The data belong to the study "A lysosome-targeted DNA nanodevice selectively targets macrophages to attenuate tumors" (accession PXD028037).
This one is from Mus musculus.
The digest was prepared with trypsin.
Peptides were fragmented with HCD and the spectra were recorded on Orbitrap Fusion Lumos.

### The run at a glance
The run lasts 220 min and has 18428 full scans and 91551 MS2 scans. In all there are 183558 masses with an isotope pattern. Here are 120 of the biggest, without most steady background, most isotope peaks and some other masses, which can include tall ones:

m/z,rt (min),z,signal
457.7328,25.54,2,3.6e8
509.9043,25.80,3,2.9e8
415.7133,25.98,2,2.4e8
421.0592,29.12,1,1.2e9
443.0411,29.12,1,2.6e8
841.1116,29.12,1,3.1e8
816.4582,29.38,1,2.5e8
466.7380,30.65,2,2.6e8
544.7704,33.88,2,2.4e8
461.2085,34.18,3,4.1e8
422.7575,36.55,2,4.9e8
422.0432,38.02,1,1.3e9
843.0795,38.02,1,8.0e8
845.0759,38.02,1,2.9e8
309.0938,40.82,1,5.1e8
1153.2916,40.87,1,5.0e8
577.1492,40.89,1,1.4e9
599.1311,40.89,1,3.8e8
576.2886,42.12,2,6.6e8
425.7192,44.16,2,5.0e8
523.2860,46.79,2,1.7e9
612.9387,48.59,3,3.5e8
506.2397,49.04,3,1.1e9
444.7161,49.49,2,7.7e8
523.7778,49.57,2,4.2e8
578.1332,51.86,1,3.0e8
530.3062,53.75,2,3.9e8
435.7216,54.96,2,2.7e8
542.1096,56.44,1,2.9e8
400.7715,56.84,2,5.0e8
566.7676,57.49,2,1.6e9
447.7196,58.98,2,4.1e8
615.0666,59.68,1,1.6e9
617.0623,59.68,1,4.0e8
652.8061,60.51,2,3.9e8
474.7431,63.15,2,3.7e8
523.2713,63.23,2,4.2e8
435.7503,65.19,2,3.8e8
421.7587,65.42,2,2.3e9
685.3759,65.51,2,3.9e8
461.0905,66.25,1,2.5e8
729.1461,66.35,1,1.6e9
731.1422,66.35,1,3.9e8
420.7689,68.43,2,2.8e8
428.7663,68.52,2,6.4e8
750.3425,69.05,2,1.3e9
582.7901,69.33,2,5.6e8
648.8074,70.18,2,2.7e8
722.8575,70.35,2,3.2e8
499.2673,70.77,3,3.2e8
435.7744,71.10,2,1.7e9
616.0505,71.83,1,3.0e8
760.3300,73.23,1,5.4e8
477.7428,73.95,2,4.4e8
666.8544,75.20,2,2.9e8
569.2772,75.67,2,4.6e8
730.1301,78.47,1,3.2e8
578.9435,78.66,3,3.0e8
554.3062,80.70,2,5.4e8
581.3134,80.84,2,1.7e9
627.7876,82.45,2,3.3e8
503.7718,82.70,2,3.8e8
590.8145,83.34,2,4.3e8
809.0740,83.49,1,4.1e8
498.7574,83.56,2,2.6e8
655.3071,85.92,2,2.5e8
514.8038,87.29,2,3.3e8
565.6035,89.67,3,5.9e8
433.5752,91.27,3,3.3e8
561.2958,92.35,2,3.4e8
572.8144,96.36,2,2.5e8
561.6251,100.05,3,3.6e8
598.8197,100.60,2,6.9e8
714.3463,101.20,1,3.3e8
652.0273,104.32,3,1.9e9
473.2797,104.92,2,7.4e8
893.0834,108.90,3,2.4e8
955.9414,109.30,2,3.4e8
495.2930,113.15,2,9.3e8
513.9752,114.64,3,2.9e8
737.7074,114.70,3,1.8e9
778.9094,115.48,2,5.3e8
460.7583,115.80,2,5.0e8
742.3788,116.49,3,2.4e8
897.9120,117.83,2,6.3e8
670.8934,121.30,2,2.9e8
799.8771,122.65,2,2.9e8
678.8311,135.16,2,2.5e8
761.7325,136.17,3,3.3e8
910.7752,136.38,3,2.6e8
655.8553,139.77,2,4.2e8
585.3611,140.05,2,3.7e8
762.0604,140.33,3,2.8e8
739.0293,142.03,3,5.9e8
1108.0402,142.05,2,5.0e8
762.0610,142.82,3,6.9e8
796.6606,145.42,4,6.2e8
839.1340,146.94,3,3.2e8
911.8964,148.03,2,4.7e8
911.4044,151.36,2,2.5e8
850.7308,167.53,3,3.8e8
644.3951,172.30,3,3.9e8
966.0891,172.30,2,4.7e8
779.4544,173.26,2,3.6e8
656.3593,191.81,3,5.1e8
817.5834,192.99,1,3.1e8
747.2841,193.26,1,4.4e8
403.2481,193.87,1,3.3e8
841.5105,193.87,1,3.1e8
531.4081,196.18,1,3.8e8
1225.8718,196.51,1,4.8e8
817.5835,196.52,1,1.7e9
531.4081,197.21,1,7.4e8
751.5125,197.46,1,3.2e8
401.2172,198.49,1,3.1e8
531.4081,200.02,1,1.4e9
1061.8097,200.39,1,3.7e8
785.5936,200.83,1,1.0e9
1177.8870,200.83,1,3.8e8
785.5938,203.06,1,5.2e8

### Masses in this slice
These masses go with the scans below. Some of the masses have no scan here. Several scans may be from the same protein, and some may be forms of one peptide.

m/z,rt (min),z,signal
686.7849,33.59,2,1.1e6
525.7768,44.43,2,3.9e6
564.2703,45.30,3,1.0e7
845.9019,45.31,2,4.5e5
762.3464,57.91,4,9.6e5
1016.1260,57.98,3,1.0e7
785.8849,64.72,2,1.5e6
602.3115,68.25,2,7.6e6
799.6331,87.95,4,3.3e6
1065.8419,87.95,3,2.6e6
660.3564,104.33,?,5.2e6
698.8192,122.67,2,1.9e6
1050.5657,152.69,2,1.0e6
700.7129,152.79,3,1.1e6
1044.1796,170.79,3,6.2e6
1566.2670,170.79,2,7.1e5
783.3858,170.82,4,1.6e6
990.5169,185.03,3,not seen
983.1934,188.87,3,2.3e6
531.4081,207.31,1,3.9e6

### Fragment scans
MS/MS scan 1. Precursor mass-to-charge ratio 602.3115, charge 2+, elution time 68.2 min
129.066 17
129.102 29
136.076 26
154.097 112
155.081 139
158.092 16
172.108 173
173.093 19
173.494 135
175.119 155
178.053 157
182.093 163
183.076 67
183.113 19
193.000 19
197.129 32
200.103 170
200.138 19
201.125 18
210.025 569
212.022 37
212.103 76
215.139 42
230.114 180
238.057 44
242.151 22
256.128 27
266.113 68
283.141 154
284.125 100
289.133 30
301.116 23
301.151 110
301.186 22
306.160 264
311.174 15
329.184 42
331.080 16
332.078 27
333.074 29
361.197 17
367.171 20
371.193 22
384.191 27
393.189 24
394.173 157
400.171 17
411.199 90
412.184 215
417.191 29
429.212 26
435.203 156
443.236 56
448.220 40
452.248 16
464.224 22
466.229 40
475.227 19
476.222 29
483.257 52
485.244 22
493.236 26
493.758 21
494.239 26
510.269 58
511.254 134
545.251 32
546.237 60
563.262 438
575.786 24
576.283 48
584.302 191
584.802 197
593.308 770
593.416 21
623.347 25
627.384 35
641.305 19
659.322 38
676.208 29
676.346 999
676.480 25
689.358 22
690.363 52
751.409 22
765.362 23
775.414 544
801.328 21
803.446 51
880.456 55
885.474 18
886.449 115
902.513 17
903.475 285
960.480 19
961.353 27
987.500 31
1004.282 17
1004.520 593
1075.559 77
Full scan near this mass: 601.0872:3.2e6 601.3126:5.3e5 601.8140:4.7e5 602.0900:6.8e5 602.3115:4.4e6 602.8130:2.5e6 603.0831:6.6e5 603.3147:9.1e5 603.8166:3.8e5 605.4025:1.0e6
Best candidate: QATQVLQEMR - very strong
Fragment ions: y1 +R at 175.119, y2 +M at 306.160, y3 +E at 435.203, y4 +Q at 563.262, y5 +L at 676.346, y6 +V at 775.414, y7 +Q at 903.475, y8 +T at 1004.520, y9 +A at 1075.559, b2 +QA at 200.103, b3 +T at 301.151, b4 +Q at 429.212, y1-NH3 at 158.092, y2-NH3 at 289.133, y3-H2O at 417.191, y4-H2O at 545.251, y4-NH3 at 546.237, y5-NH3 at 659.322, y7-NH3 at 886.449, y7-H2O++ at 443.236, y8-NH3 at 987.500, y8-H2O++ at 493.758, b2-H2O at 182.093, b2-NH3 at 183.076, b3-H2O at 283.141, b3-NH3 at 284.125, b4-H2O at 411.199, b4-NH3 at 412.184, b5-H2O at 510.269, b5-NH3 at 511.254, b6-H2O at 623.347, b7-H2O at 751.409, b8-H2O at 880.456, a2 at 172.108, precursor-H2O++ at 593.308, AT-H2O internal at 155.081, AT internal at 173.093, TQ-H2O internal at 212.103, TQ internal at 230.114, LQ internal at 242.151, TQV-H2O internal at 311.174, TQV internal at 329.184, LQE internal at 371.193

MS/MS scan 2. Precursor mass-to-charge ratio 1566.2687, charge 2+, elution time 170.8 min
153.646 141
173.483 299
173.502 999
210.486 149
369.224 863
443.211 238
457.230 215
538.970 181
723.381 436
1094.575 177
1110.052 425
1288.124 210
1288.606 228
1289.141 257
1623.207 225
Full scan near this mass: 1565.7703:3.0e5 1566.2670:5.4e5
Best candidate: LDLDVPDSGPPVFAPLSDISEDQPQEPPR as its M+1 isotope - weak
Fragment ions: y3 +PPR at 369.224, y6 +PQE at 723.381, y20++ at 1110.052, y24++ at 1288.124, b4 at 457.230, DLDV internal at 443.211

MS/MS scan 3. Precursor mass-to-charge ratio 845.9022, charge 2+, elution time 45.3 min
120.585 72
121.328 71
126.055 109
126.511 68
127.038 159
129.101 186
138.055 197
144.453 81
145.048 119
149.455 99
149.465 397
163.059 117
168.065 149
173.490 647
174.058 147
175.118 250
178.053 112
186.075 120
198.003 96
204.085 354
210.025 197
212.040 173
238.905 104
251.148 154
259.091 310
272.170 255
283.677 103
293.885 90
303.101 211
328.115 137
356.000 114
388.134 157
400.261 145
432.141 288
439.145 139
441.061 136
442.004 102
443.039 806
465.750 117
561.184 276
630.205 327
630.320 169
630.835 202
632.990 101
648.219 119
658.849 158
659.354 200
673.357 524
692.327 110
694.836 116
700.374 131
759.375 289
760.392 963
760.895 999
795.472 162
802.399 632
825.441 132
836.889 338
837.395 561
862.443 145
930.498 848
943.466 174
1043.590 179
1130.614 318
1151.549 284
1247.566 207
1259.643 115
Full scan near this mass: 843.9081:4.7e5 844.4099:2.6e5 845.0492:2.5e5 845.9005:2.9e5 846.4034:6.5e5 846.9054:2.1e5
Best candidate: [Acetyl]-MEEESIKEGSEKPR - very strong
Fragment ions: y1 +R at 175.118, y2 +P at 272.170, y3 +K at 400.261, y6 +GSE at 673.357, y7 +E at 802.399, y8 +K at 930.498, y8++ at 465.750, y9 +I at 1043.590, y10 +S at 1130.614, y11 +E at 1259.643, y11++ at 630.320, y13++ +EE at 759.375, b1 +[Acetyl]-M at 174.058, b2 +E at 303.101, b3 +E at 432.141, b4 +E at 561.184, b5 +S at 648.219, b5-H2O at 630.205, precursor-H2O++ at 836.889, precursor-NH3++ at 837.395, EEE internal at 388.134

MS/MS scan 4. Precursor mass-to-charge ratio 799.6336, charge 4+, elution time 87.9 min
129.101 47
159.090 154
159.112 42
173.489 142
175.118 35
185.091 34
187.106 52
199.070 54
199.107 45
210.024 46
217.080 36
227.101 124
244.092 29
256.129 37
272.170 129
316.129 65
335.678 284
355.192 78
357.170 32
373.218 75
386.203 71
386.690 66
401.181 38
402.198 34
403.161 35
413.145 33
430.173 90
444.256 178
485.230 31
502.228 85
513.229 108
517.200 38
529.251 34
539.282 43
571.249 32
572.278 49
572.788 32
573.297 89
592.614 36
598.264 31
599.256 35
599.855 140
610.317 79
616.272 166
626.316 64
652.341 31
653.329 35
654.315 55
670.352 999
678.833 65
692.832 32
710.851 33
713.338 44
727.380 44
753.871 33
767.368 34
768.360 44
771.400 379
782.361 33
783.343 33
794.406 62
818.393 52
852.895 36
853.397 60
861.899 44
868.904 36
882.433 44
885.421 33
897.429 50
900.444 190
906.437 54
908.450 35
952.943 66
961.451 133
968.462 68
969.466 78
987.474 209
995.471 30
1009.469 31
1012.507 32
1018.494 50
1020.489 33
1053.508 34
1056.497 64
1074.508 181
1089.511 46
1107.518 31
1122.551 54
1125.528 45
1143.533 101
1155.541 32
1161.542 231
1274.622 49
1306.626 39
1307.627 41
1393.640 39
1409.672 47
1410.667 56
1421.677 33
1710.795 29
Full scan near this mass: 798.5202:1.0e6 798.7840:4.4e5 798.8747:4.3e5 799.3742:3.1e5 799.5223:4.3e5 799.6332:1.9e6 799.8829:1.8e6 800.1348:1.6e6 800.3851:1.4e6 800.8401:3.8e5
Best candidate: VSWENPSPEKPSAPESAQLSSSETPEATPR - very strong
Fragment ions: y1 +R at 175.118, y2 +P at 272.170, y3 +T at 373.218, y4 +A at 444.256, y5 +E at 573.297, y6 +P at 670.352, y6++ at 335.678, y7 +T at 771.400, y7++ at 386.203, y8 +E at 900.444, y9 +S at 987.474, y10 +S at 1074.508, y11 +S at 1161.542, y12 +L at 1274.622, b2 +VS at 187.106, b4 +WE at 502.228, b5 +N at 616.272, b6 +P at 713.338, b11++ at 626.316, b13 +SA at 1409.672, b14++ +P at 753.871, b15++ +E at 818.393, b16++ +S at 861.899, b17++ +A at 897.429, b18++ +Q at 961.451, y6-H2O at 652.341, y6-NH3 at 653.329, y8-H2O at 882.433, y9-H2O at 969.466, y9-H2O++ at 485.230, y10-H2O at 1056.497, y10-NH3++ at 529.251, y11-H2O at 1143.533, y11-H2O++ at 572.278, y13-H2O++ at 692.832, y17-NH3++ at 885.421, b5-H2O at 598.264, b5-NH3 at 599.256, b7-H2O at 782.361, b7-NH3 at 783.343, b16-H2O++ at 852.895, b16-NH3++ at 853.397, b18-NH3++ at 952.943, b19-NH3++ at 1009.469, a2 at 159.112, PS internal at 185.091, ES-H2O internal at 199.070, TP internal at 199.107, ES internal at 217.080, PE internal at 227.101, EN internal at 244.092, PSA internal at 256.129, WE internal at 316.129, SWE internal at 403.161, WEN internal at 430.173, PESAQ internal at 513.229, PSPEK internal at 539.282, PEKPSA internal at 610.317, imm(W) at 159.090, b13 M+1 at 1410.667

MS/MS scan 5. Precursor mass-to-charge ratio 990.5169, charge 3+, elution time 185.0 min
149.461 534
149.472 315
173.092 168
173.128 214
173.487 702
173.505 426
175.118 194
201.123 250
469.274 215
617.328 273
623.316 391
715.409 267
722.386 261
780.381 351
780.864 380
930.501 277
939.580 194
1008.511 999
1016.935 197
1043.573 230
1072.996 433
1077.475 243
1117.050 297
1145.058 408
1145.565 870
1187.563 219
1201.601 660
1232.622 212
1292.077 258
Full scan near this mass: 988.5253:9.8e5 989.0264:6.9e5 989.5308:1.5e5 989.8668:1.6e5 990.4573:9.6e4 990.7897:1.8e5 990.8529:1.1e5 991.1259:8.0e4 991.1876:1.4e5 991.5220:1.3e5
Best candidate: LLNQVLGSEPPPVC[Carbamidomethyl]AESLLSQAVEQLR, carrying a sodium ion in place of a proton (+21.982 Da) at an undetermined site - weak
Fragment ions: y1 +R at 175.118, y6 at 715.409, y8 +SQ at 930.501, y9 +L at 1043.573, y18++ at 1008.511, y21++ +GSE at 1145.058, y22++ +L at 1201.601, b4 at 469.274, y21++ M+1 at 1145.565

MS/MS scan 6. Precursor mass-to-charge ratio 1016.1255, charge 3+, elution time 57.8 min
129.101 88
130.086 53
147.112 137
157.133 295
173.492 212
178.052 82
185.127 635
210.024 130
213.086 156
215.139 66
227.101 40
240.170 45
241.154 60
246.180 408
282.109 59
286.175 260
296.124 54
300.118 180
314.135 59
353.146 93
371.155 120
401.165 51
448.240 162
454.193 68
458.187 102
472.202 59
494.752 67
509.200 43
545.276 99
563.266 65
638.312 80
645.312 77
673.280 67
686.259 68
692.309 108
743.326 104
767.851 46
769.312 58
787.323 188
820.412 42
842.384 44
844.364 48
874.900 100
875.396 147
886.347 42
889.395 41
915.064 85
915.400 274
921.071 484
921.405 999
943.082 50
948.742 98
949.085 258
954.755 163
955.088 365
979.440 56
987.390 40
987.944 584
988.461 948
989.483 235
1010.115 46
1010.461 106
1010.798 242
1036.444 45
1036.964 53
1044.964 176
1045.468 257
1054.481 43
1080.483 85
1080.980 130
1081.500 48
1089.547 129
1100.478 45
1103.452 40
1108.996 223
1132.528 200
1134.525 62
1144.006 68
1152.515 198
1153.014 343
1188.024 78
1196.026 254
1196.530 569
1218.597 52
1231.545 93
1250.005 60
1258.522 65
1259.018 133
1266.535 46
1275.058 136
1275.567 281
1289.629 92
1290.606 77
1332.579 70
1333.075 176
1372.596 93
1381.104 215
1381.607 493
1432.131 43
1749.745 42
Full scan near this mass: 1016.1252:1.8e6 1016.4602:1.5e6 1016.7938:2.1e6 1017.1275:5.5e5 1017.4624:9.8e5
Best candidate: ALTPDSASSGANPESQEDAETPAKEDSDVK - very strong
Fragment ions: y1 +K at 147.112, y2 +V at 246.180, y4 +SD at 448.240, y5 +D at 563.266, y6 +E at 692.309, y7 +K at 820.412, y9++ +PA at 494.752, y10 +T at 1089.547, y10++ at 545.276, y11 +E at 1218.597, y12 +A at 1289.629, y12++ at 645.312, y16++ at 874.900, y18++ +PE at 987.944, y19++ +N at 1044.964, y20++ +A at 1080.483, y21++ +G at 1108.996, y22++ +S at 1152.515, y23++ +S at 1196.026, y24++ +A at 1231.545, y25++ +S at 1275.058, y26++ +D at 1332.579, y27++ +P at 1381.104, y27+++ at 921.071, y28+++ +T at 954.755, b2 +AL at 185.127, b3 +T at 286.175, y1-H2O at 129.101, y1-NH3 at 130.086, y18-NH3++ at 979.440, y19-NH3++ at 1036.444, y21-NH3++ at 1100.478, y22-NH3++ at 1144.006, y25-NH3++ at 1266.535, y27-NH3++ at 1372.596, b7-H2O at 638.312, b12-H2O at 1054.481, a2 at 157.133, precursor-H2O+++ at 1010.115, precursor-NH3+++ at 1010.461, PDS-H2O internal at 282.109, TPD-H2O internal at 296.124, PDS internal at 300.118, TPD internal at 314.135, PDSA internal at 371.155, TPDS internal at 401.165, PDSAS internal at 458.187, PESQED internal at 686.259, y16++ M+1 at 875.396, y27+++ M+1 at 921.405, y28+++ M+1 at 955.088, precursor-NH3+++ M+1 at 1010.798, y19++ M+1 at 1045.468, y20++ M+1 at 1080.980, y22++ M+1 at 1153.014, y23++ M+1 at 1196.530, y25++ M+1 at 1275.567, y26++ M+1 at 1333.075, y27++ M+1 at 1381.607

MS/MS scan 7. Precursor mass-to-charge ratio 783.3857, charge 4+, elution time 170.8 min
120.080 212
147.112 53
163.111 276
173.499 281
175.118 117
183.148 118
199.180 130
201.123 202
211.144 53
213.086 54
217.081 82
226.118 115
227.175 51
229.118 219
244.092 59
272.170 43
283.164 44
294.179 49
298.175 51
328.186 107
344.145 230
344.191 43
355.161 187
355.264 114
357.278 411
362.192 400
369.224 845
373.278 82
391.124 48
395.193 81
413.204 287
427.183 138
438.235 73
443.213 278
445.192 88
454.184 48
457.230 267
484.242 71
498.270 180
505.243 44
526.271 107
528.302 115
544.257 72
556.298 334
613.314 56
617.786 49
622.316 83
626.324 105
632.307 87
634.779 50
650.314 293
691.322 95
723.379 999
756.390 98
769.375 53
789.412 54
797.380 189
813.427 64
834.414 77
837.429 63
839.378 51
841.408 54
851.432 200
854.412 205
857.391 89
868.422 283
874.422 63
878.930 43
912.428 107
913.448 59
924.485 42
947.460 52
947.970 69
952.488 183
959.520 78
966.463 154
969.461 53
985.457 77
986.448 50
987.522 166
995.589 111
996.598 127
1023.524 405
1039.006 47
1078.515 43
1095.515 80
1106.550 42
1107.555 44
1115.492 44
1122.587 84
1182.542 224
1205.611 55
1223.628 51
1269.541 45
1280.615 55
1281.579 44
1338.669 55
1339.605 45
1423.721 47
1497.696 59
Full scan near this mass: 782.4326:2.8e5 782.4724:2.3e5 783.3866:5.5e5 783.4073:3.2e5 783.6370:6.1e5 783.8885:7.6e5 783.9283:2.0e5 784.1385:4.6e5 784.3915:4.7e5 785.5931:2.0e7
Best candidate: LDLDVPDSGPPVFAPLSDISEDQPQEPPR - very strong
Fragment ions: y1 +R at 175.118, y2 +P at 272.170, y3 +P at 369.224, y4 +E at 498.270, y5 +Q at 626.324, y6 +P at 723.379, y6++ at 362.192, y7 +Q at 851.432, y8 +D at 966.463, y9 +E at 1095.515, y10 +S at 1182.542, y13 +SDI at 1497.696, y15++ +PL at 854.412, b2 +LD at 229.118, b4 +LD at 457.230, b5 +V at 556.298, b9 at 912.428, b11 +PP at 1106.550, b12 +V at 1205.611, b14 +FA at 1423.721, y7-NH3 at 834.414, y14-NH3++ at 797.380, a2 at 201.123, a5 at 528.302, PL-CO internal at 183.148, PL internal at 211.144, PD internal at 213.086, SE internal at 217.081, QP internal at 226.118, DQ internal at 244.092, PPV internal at 294.179, PLS internal at 298.175, LDV internal at 328.186, DLD internal at 344.145, PQE internal at 355.161, PLSD internal at 413.204, DVPD internal at 427.183, DLDV internal at 443.213, DISE internal at 445.192, imm(F) at 120.080, b11 M+1 at 1107.555

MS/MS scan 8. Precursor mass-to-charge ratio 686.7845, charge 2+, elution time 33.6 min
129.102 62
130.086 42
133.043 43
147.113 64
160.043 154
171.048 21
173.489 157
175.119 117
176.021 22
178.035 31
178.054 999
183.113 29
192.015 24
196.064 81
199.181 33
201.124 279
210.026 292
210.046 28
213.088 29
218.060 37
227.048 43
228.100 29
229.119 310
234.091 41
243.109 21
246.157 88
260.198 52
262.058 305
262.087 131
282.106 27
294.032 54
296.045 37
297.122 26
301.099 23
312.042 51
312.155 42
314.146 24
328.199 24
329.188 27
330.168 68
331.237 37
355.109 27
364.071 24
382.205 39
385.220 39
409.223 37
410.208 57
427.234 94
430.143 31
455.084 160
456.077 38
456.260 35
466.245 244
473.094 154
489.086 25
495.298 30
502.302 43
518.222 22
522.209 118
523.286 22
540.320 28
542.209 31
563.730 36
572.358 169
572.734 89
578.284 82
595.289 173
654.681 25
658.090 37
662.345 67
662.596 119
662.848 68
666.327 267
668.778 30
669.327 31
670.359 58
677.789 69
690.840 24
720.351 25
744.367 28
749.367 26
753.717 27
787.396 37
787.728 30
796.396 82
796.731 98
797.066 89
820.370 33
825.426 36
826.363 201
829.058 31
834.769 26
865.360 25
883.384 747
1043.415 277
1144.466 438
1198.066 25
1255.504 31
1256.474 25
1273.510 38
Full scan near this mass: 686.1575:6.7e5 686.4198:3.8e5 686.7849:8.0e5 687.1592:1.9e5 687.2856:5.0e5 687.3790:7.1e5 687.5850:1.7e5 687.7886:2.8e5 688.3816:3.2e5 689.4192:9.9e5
Best candidate: VETC[Carbamidomethyl]GC[Carbamidomethyl]AEGYAR - very strong
Fragment ions: y1 +R at 175.119, y2 +A at 246.157, y3 +Y at 409.223, y4 +G at 466.245, y5 +E at 595.289, y6 +A at 666.327, y7 +C[Carbamidomethyl] at 826.363, y8 +G at 883.384, y9 +C[Carbamidomethyl] at 1043.415, y9++ at 522.209, y10 +T at 1144.466, y10++ at 572.734, y11 +E at 1273.510, b2 +VE at 229.119, b3 +T at 330.168, y8-H2O at 865.360, y10-H2O++ at 563.730, y11-H2O at 1255.504, y11-NH3 at 1256.474, b3-H2O at 312.155, a2 at 201.124, precursor-H2O++ at 677.789, C[Carbamidomethyl]G internal at 218.060, TC[Carbamidomethyl]-CO internal at 234.091, TC[Carbamidomethyl] internal at 262.087, imm(C(cam)) at 133.043

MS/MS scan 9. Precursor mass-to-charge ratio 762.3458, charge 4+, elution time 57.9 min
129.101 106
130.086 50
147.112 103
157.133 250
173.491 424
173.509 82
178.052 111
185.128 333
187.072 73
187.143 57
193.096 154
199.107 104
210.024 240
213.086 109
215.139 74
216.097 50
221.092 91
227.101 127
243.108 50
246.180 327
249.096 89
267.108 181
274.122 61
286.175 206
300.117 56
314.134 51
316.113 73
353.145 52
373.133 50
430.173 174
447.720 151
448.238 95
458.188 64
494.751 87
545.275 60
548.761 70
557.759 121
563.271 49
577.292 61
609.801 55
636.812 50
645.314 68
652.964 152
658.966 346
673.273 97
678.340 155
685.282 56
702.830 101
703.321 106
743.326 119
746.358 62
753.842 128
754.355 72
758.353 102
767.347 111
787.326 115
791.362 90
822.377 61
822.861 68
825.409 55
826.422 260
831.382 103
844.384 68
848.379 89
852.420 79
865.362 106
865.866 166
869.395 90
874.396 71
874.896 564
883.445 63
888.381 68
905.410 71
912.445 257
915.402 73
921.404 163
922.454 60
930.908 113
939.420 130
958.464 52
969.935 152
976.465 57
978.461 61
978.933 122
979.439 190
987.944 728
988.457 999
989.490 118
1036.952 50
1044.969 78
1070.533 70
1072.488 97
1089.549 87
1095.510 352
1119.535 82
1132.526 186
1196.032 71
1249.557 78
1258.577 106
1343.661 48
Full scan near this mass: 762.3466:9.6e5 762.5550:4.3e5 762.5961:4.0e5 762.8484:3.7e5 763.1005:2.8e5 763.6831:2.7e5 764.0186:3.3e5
The same neutral mass as scan 6, in a different charge state and at about the same time. Recurring here: that scan's y9++, y10, y10++, y12++, y16++, y18++, y19++ and y23++.
Best candidate: ALTPDSASSGANPESQEDAETPAKEDSDVK - very strong
Fragment ions: y1 +K at 147.112, y2 +V at 246.180, y4 +SD at 448.238, y5 +D at 563.271, y9++ at 494.751, y10 +T at 1089.549, y10++ at 545.275, y11++ +E at 609.801, y12++ +A at 645.314, y13++ +D at 702.830, y14++ +E at 767.347, y15++ +Q at 831.382, y16++ +S at 874.896, y17++ +E at 939.420, y18++ +P at 987.944, y18+++ at 658.966, y19++ +N at 1044.969, y23++ at 1196.032, b2 +AL at 185.128, b3 +T at 286.175, b11 at 958.464, b12 +N at 1072.488, y1-H2O at 129.101, y1-NH3 at 130.086, y12-NH3++ at 636.812, y14-H2O++ at 758.353, y15-H2O++ at 822.377, y15-NH3++ at 822.861, y17-NH3++ at 930.908, y18-H2O++ at 978.933, y18-NH3++ at 979.439, b10-H2O at 869.395, a2 at 157.133, SGA internal at 216.097, GAN internal at 243.108, PDS internal at 300.117, TPD internal at 314.134, EDA internal at 316.113, QED internal at 373.133, PDSAS internal at 458.188

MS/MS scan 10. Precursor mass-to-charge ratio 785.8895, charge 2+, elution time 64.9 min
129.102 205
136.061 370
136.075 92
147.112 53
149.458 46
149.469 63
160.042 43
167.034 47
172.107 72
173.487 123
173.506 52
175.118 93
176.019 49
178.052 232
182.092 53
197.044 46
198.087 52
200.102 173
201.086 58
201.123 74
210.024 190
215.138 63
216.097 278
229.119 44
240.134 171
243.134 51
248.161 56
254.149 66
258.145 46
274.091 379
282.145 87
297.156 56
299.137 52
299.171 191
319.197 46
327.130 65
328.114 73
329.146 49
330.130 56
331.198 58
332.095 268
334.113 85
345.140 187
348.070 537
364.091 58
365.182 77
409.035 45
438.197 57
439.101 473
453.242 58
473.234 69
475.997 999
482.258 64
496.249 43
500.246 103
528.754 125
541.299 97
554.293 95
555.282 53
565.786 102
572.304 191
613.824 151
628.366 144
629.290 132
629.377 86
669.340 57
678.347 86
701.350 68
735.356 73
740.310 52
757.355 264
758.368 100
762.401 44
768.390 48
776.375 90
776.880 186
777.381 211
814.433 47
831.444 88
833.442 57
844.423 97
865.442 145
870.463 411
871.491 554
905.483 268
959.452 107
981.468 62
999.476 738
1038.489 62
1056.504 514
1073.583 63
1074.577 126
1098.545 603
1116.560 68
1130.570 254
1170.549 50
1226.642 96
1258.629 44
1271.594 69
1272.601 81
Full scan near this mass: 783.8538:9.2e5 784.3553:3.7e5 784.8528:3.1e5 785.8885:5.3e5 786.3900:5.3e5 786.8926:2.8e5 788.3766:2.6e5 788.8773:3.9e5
Best candidate: QAPPEGSQDKTSPTK - weak
Fragment ions: y1 +K at 147.112, y2 +T at 248.161, y9++ at 496.249, b2 +QA at 200.102, b3 +P at 297.156, b10 at 1038.489, y1-H2O at 129.102, y12-NH3++ at 629.290, b2-H2O at 182.092, a2 at 172.107, precursor-H2O++ at 776.880, precursor-NH3++ at 777.381

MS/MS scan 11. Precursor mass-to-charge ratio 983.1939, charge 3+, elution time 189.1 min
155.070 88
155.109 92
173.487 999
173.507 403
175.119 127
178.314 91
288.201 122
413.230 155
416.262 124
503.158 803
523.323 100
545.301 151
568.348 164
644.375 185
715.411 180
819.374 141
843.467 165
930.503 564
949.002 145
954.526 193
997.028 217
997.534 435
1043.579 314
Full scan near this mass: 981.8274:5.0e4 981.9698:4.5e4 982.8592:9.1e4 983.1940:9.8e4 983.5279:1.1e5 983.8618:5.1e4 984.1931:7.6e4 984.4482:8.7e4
Best candidate: LLNQVLGSEPPPVC[Carbamidomethyl]AESLLSQAVEQLR - strong
Fragment ions: y1 +R at 175.119, y2 +L at 288.201, y3 +Q at 416.262, y4 +E at 545.301, y5 +V at 644.375, y6 +A at 715.411, y7 +Q at 843.467, y8 +S at 930.503, y9 +L at 1043.579, y17++ at 949.002, y18++ +P at 997.534, b5 at 568.348, b9 at 954.526, y7-H2O++ at 413.230

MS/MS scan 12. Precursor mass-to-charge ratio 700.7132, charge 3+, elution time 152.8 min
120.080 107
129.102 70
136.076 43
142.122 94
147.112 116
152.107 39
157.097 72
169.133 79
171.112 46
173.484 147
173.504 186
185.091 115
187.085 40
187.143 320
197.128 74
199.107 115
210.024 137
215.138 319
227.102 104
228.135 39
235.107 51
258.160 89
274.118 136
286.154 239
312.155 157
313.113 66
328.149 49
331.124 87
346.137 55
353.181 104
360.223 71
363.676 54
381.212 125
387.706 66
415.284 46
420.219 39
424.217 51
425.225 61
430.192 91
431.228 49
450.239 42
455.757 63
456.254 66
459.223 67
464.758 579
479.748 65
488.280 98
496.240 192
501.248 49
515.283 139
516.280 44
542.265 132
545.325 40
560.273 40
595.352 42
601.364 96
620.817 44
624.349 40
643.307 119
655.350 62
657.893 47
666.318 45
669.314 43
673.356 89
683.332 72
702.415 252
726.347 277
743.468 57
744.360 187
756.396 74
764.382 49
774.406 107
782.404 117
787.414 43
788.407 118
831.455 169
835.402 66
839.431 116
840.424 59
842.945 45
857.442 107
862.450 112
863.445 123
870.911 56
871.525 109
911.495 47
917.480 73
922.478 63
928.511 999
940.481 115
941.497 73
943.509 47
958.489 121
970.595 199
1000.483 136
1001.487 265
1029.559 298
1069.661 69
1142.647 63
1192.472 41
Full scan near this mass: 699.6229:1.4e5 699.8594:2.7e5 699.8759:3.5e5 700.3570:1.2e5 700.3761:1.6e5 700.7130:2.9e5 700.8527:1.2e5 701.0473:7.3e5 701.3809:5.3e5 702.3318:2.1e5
Best candidate: LTPSPVDFTITPETLQNVK - very strong
Fragment ions: y1 +K at 147.112, y3 +NV at 360.223, y4 +Q at 488.280, y5 +L at 601.364, y6 +T at 702.415, y7 +E at 831.455, y8 +P at 928.511, y8++ at 464.758, y9 +T at 1029.559, y9++ at 515.283, y10 +I at 1142.647, y17++ at 943.509, b2 +LT at 215.138, b6 at 595.352, b8 +DF at 857.442, b9 +T at 958.489, y1-H2O at 129.102, y8-NH3 at 911.495, y8-H2O++ at 455.757, y8-NH3++ at 456.254, y15-NH3++ at 842.945, b2-H2O at 197.128, b4-H2O at 381.212, b8-H2O at 839.431, b9-H2O at 940.481, a2 at 187.143, PS-CO internal at 157.097, TP-CO internal at 171.112, PS internal at 185.091, TP internal at 199.107, PE internal at 227.102, PVD internal at 312.155, TPE internal at 328.149, PVDF internal at 459.223, PSPVD internal at 496.240, PVDFT internal at 560.273, PSPVDF internal at 643.307, PVDFTI internal at 673.356, PETLQN internal at 683.332, imm(F) at 120.080
Looks chimeric with: DSQVVQVVLDGLK [z=2] - b3 at 331.124, b4 at 430.192, y7 at 743.468, y8 at 871.525, y9 at 970.595, y10 at 1069.661

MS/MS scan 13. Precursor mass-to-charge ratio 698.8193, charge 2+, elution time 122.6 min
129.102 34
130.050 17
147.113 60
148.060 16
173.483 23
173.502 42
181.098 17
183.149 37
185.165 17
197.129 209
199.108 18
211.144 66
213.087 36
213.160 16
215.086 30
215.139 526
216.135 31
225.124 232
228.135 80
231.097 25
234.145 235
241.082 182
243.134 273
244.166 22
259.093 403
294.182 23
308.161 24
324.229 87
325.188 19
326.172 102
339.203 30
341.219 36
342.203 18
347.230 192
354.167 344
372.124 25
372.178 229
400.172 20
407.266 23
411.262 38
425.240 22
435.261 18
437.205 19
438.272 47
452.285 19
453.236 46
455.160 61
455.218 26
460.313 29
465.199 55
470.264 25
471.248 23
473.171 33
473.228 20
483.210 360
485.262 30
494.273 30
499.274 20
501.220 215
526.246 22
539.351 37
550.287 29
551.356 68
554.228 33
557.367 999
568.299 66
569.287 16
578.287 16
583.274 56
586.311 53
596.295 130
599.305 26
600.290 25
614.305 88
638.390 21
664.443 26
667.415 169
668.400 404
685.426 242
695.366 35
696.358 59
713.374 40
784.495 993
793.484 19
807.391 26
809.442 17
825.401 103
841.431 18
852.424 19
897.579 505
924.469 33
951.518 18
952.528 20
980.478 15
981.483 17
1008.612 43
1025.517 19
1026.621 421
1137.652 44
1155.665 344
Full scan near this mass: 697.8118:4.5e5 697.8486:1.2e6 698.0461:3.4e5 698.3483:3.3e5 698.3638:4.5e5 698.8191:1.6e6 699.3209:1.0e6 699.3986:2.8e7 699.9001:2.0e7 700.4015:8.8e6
Best candidate: C[Pyro-carbamidomethyl]VETVELGSYEK - weak
Fragment ions: y1 +K at 147.113, y5 at 583.274, y6 +L at 696.358, y7 +E at 825.401, y8 +V at 924.469, y9 +T at 1025.517, b3 +C[Pyro-carbamidomethyl]VE at 372.124, b4 +T at 473.171, y1-H2O at 129.102, y7-H2O at 807.391, b4-H2O at 455.160, b5-H2O at 554.228, a2 at 215.086

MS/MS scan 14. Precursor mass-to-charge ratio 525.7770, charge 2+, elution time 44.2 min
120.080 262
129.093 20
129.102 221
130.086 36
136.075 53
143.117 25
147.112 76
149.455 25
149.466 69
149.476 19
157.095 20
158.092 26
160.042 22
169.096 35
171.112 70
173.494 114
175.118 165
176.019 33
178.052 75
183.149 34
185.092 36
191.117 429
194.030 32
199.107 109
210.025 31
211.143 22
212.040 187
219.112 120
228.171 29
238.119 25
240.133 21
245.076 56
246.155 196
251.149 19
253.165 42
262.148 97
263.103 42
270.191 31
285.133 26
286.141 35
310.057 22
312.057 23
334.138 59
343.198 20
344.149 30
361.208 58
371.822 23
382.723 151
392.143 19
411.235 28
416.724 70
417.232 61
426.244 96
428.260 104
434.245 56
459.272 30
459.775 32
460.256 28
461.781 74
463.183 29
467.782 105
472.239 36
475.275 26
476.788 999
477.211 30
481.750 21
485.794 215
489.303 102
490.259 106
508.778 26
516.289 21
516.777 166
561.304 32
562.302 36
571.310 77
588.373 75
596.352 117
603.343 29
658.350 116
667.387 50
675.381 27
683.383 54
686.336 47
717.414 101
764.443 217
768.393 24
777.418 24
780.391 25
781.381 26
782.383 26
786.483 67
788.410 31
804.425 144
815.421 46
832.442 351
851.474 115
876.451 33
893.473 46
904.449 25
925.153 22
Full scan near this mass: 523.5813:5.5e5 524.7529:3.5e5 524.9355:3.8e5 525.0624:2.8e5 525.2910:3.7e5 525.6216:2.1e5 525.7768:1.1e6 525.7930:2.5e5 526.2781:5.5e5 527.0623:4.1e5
Best candidate: AFDEVKVDK - very strong
Fragment ions: y1 +K at 147.112, y3 +VD at 361.208, y4 +K at 489.303, y5 +V at 588.373, y6 +E at 717.414, y7 +D at 832.442, y7++ at 416.724, y8++ +F at 490.259, b2 +AF at 219.112, b3 +D at 334.138, b4 +E at 463.183, b8 at 904.449, y1-H2O at 129.102, y1-NH3 at 130.086, y3-H2O at 343.198, y7-NH3 at 815.421, y8-NH3++ at 481.750, a2 at 191.117, a8 at 876.451, precursor-H2O++ at 516.777, FDE internal at 392.143, DEVK internal at 472.239, imm(F) at 120.080

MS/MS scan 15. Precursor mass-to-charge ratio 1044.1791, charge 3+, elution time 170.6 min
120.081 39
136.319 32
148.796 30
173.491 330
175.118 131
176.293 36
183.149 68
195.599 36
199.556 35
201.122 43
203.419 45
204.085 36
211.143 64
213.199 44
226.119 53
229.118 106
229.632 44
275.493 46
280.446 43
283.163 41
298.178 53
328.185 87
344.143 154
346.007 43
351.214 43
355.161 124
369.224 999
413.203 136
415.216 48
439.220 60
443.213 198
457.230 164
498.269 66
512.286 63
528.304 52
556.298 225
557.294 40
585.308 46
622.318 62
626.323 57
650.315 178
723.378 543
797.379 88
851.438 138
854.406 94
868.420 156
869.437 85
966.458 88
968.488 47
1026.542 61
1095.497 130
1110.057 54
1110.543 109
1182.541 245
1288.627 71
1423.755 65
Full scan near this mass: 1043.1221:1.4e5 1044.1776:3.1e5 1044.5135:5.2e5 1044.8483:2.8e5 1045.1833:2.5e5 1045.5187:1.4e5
Same neutral mass as scan 7, in a different charge state and at about the same time. The peaks in common include scan 7's y4, y5, y6, y7, y8, y9, y10 and y15++.
Best candidate: LDLDVPDSGPPVFAPLSDISEDQPQEPPR - very strong
Fragment ions: y1 +R at 175.118, y3 +PP at 369.224, y4 +E at 498.269, y5 +Q at 626.323, y6 +P at 723.378, y7 +Q at 851.438, y8 +D at 966.458, y9 +E at 1095.497, y10 +S at 1182.541, y15++ at 854.406, y20++ at 1110.057, b2 +LD at 229.118, b4 +LD at 457.230, b5 +V at 556.298, y3-H2O at 351.214, y14-NH3++ at 797.379, b4-H2O at 439.220, a2 at 201.122, a5 at 528.304, PL-CO internal at 183.149, PL internal at 211.143, QP internal at 226.119, PLS internal at 298.178, LDV internal at 328.185, DLD internal at 344.143, PQE internal at 355.161, PLSD internal at 413.203, DLDV internal at 443.213, PPVFA internal at 512.286, imm(F) at 120.081

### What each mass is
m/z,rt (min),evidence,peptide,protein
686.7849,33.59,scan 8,VETC[Carbamidomethyl]GC[Carbamidomethyl]AEGYAR,Vps26c
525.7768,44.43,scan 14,AFDEVKVDK,Plekho2
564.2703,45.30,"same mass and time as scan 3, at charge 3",[Acetyl]-MEEESIKEGSEKPR,Plekho2
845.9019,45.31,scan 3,[Acetyl]-MEEESIKEGSEKPR,Plekho2
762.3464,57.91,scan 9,ALTPDSASSGANPESQEDAETPAKEDSDVK,Plekho2
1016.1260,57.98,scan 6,ALTPDSASSGANPESQEDAETPAKEDSDVK,Plekho2
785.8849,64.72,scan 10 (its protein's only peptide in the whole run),QAPPEGSQDKTSPTK (uncertain),"Drgx, if the peptide is right (rests on one peptide)"
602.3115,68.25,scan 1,QATQVLQEMR,Plekho2
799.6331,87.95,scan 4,VSWENPSPEKPSAPESAQLSSSETPEATPR,Plekho2
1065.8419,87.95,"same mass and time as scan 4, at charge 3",VSWENPSPEKPSAPESAQLSSSETPEATPR,Plekho2
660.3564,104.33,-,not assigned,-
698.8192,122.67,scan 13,C[Pyro-carbamidomethyl]VETVELGSYEK (only a guess),"Plekho2, if the peptide is right"
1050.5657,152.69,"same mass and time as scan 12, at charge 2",LTPSPVDFTITPETLQNVK,Vps26c
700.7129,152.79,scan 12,LTPSPVDFTITPETLQNVK,Vps26c
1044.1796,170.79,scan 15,LDLDVPDSGPPVFAPLSDISEDQPQEPPR,Plekho2
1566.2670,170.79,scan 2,LDLDVPDSGPPVFAPLSDISEDQPQEPPR as its M+1 isotope (uncertain),"Plekho2, if the peptide is right"
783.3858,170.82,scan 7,LDLDVPDSGPPVFAPLSDISEDQPQEPPR,Plekho2
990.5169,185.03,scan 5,"LLNQVLGSEPPPVC[Carbamidomethyl]AESLLSQAVEQLR plus a sodium ion in place of a proton (+21.982 Da), site not determined (only a guess)","Plekho2, if the peptide is right"
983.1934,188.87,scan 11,LLNQVLGSEPPPVC[Carbamidomethyl]AESLLSQAVEQLR,Plekho2
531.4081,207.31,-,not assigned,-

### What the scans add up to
- Scans 1, 3, 4, 6, 7, 9, 11, 14 and 15: 7 peptides of Pleckstrin homology domain-containing family O member 2 (Plekho2, Q8K124). These scans cover residues 1-14, 126-134, 174-202, 231-260, 273-302 and 431-467 of its 495 residues. Scans 2, 5 and 13 may belong here too.
- Scans 8 and 12: 2 peptides of Vacuolar protein sorting-associated protein 26C (Vps26c, O35075). These scans cover residues 150-168 and 216-227 of its 297 residues.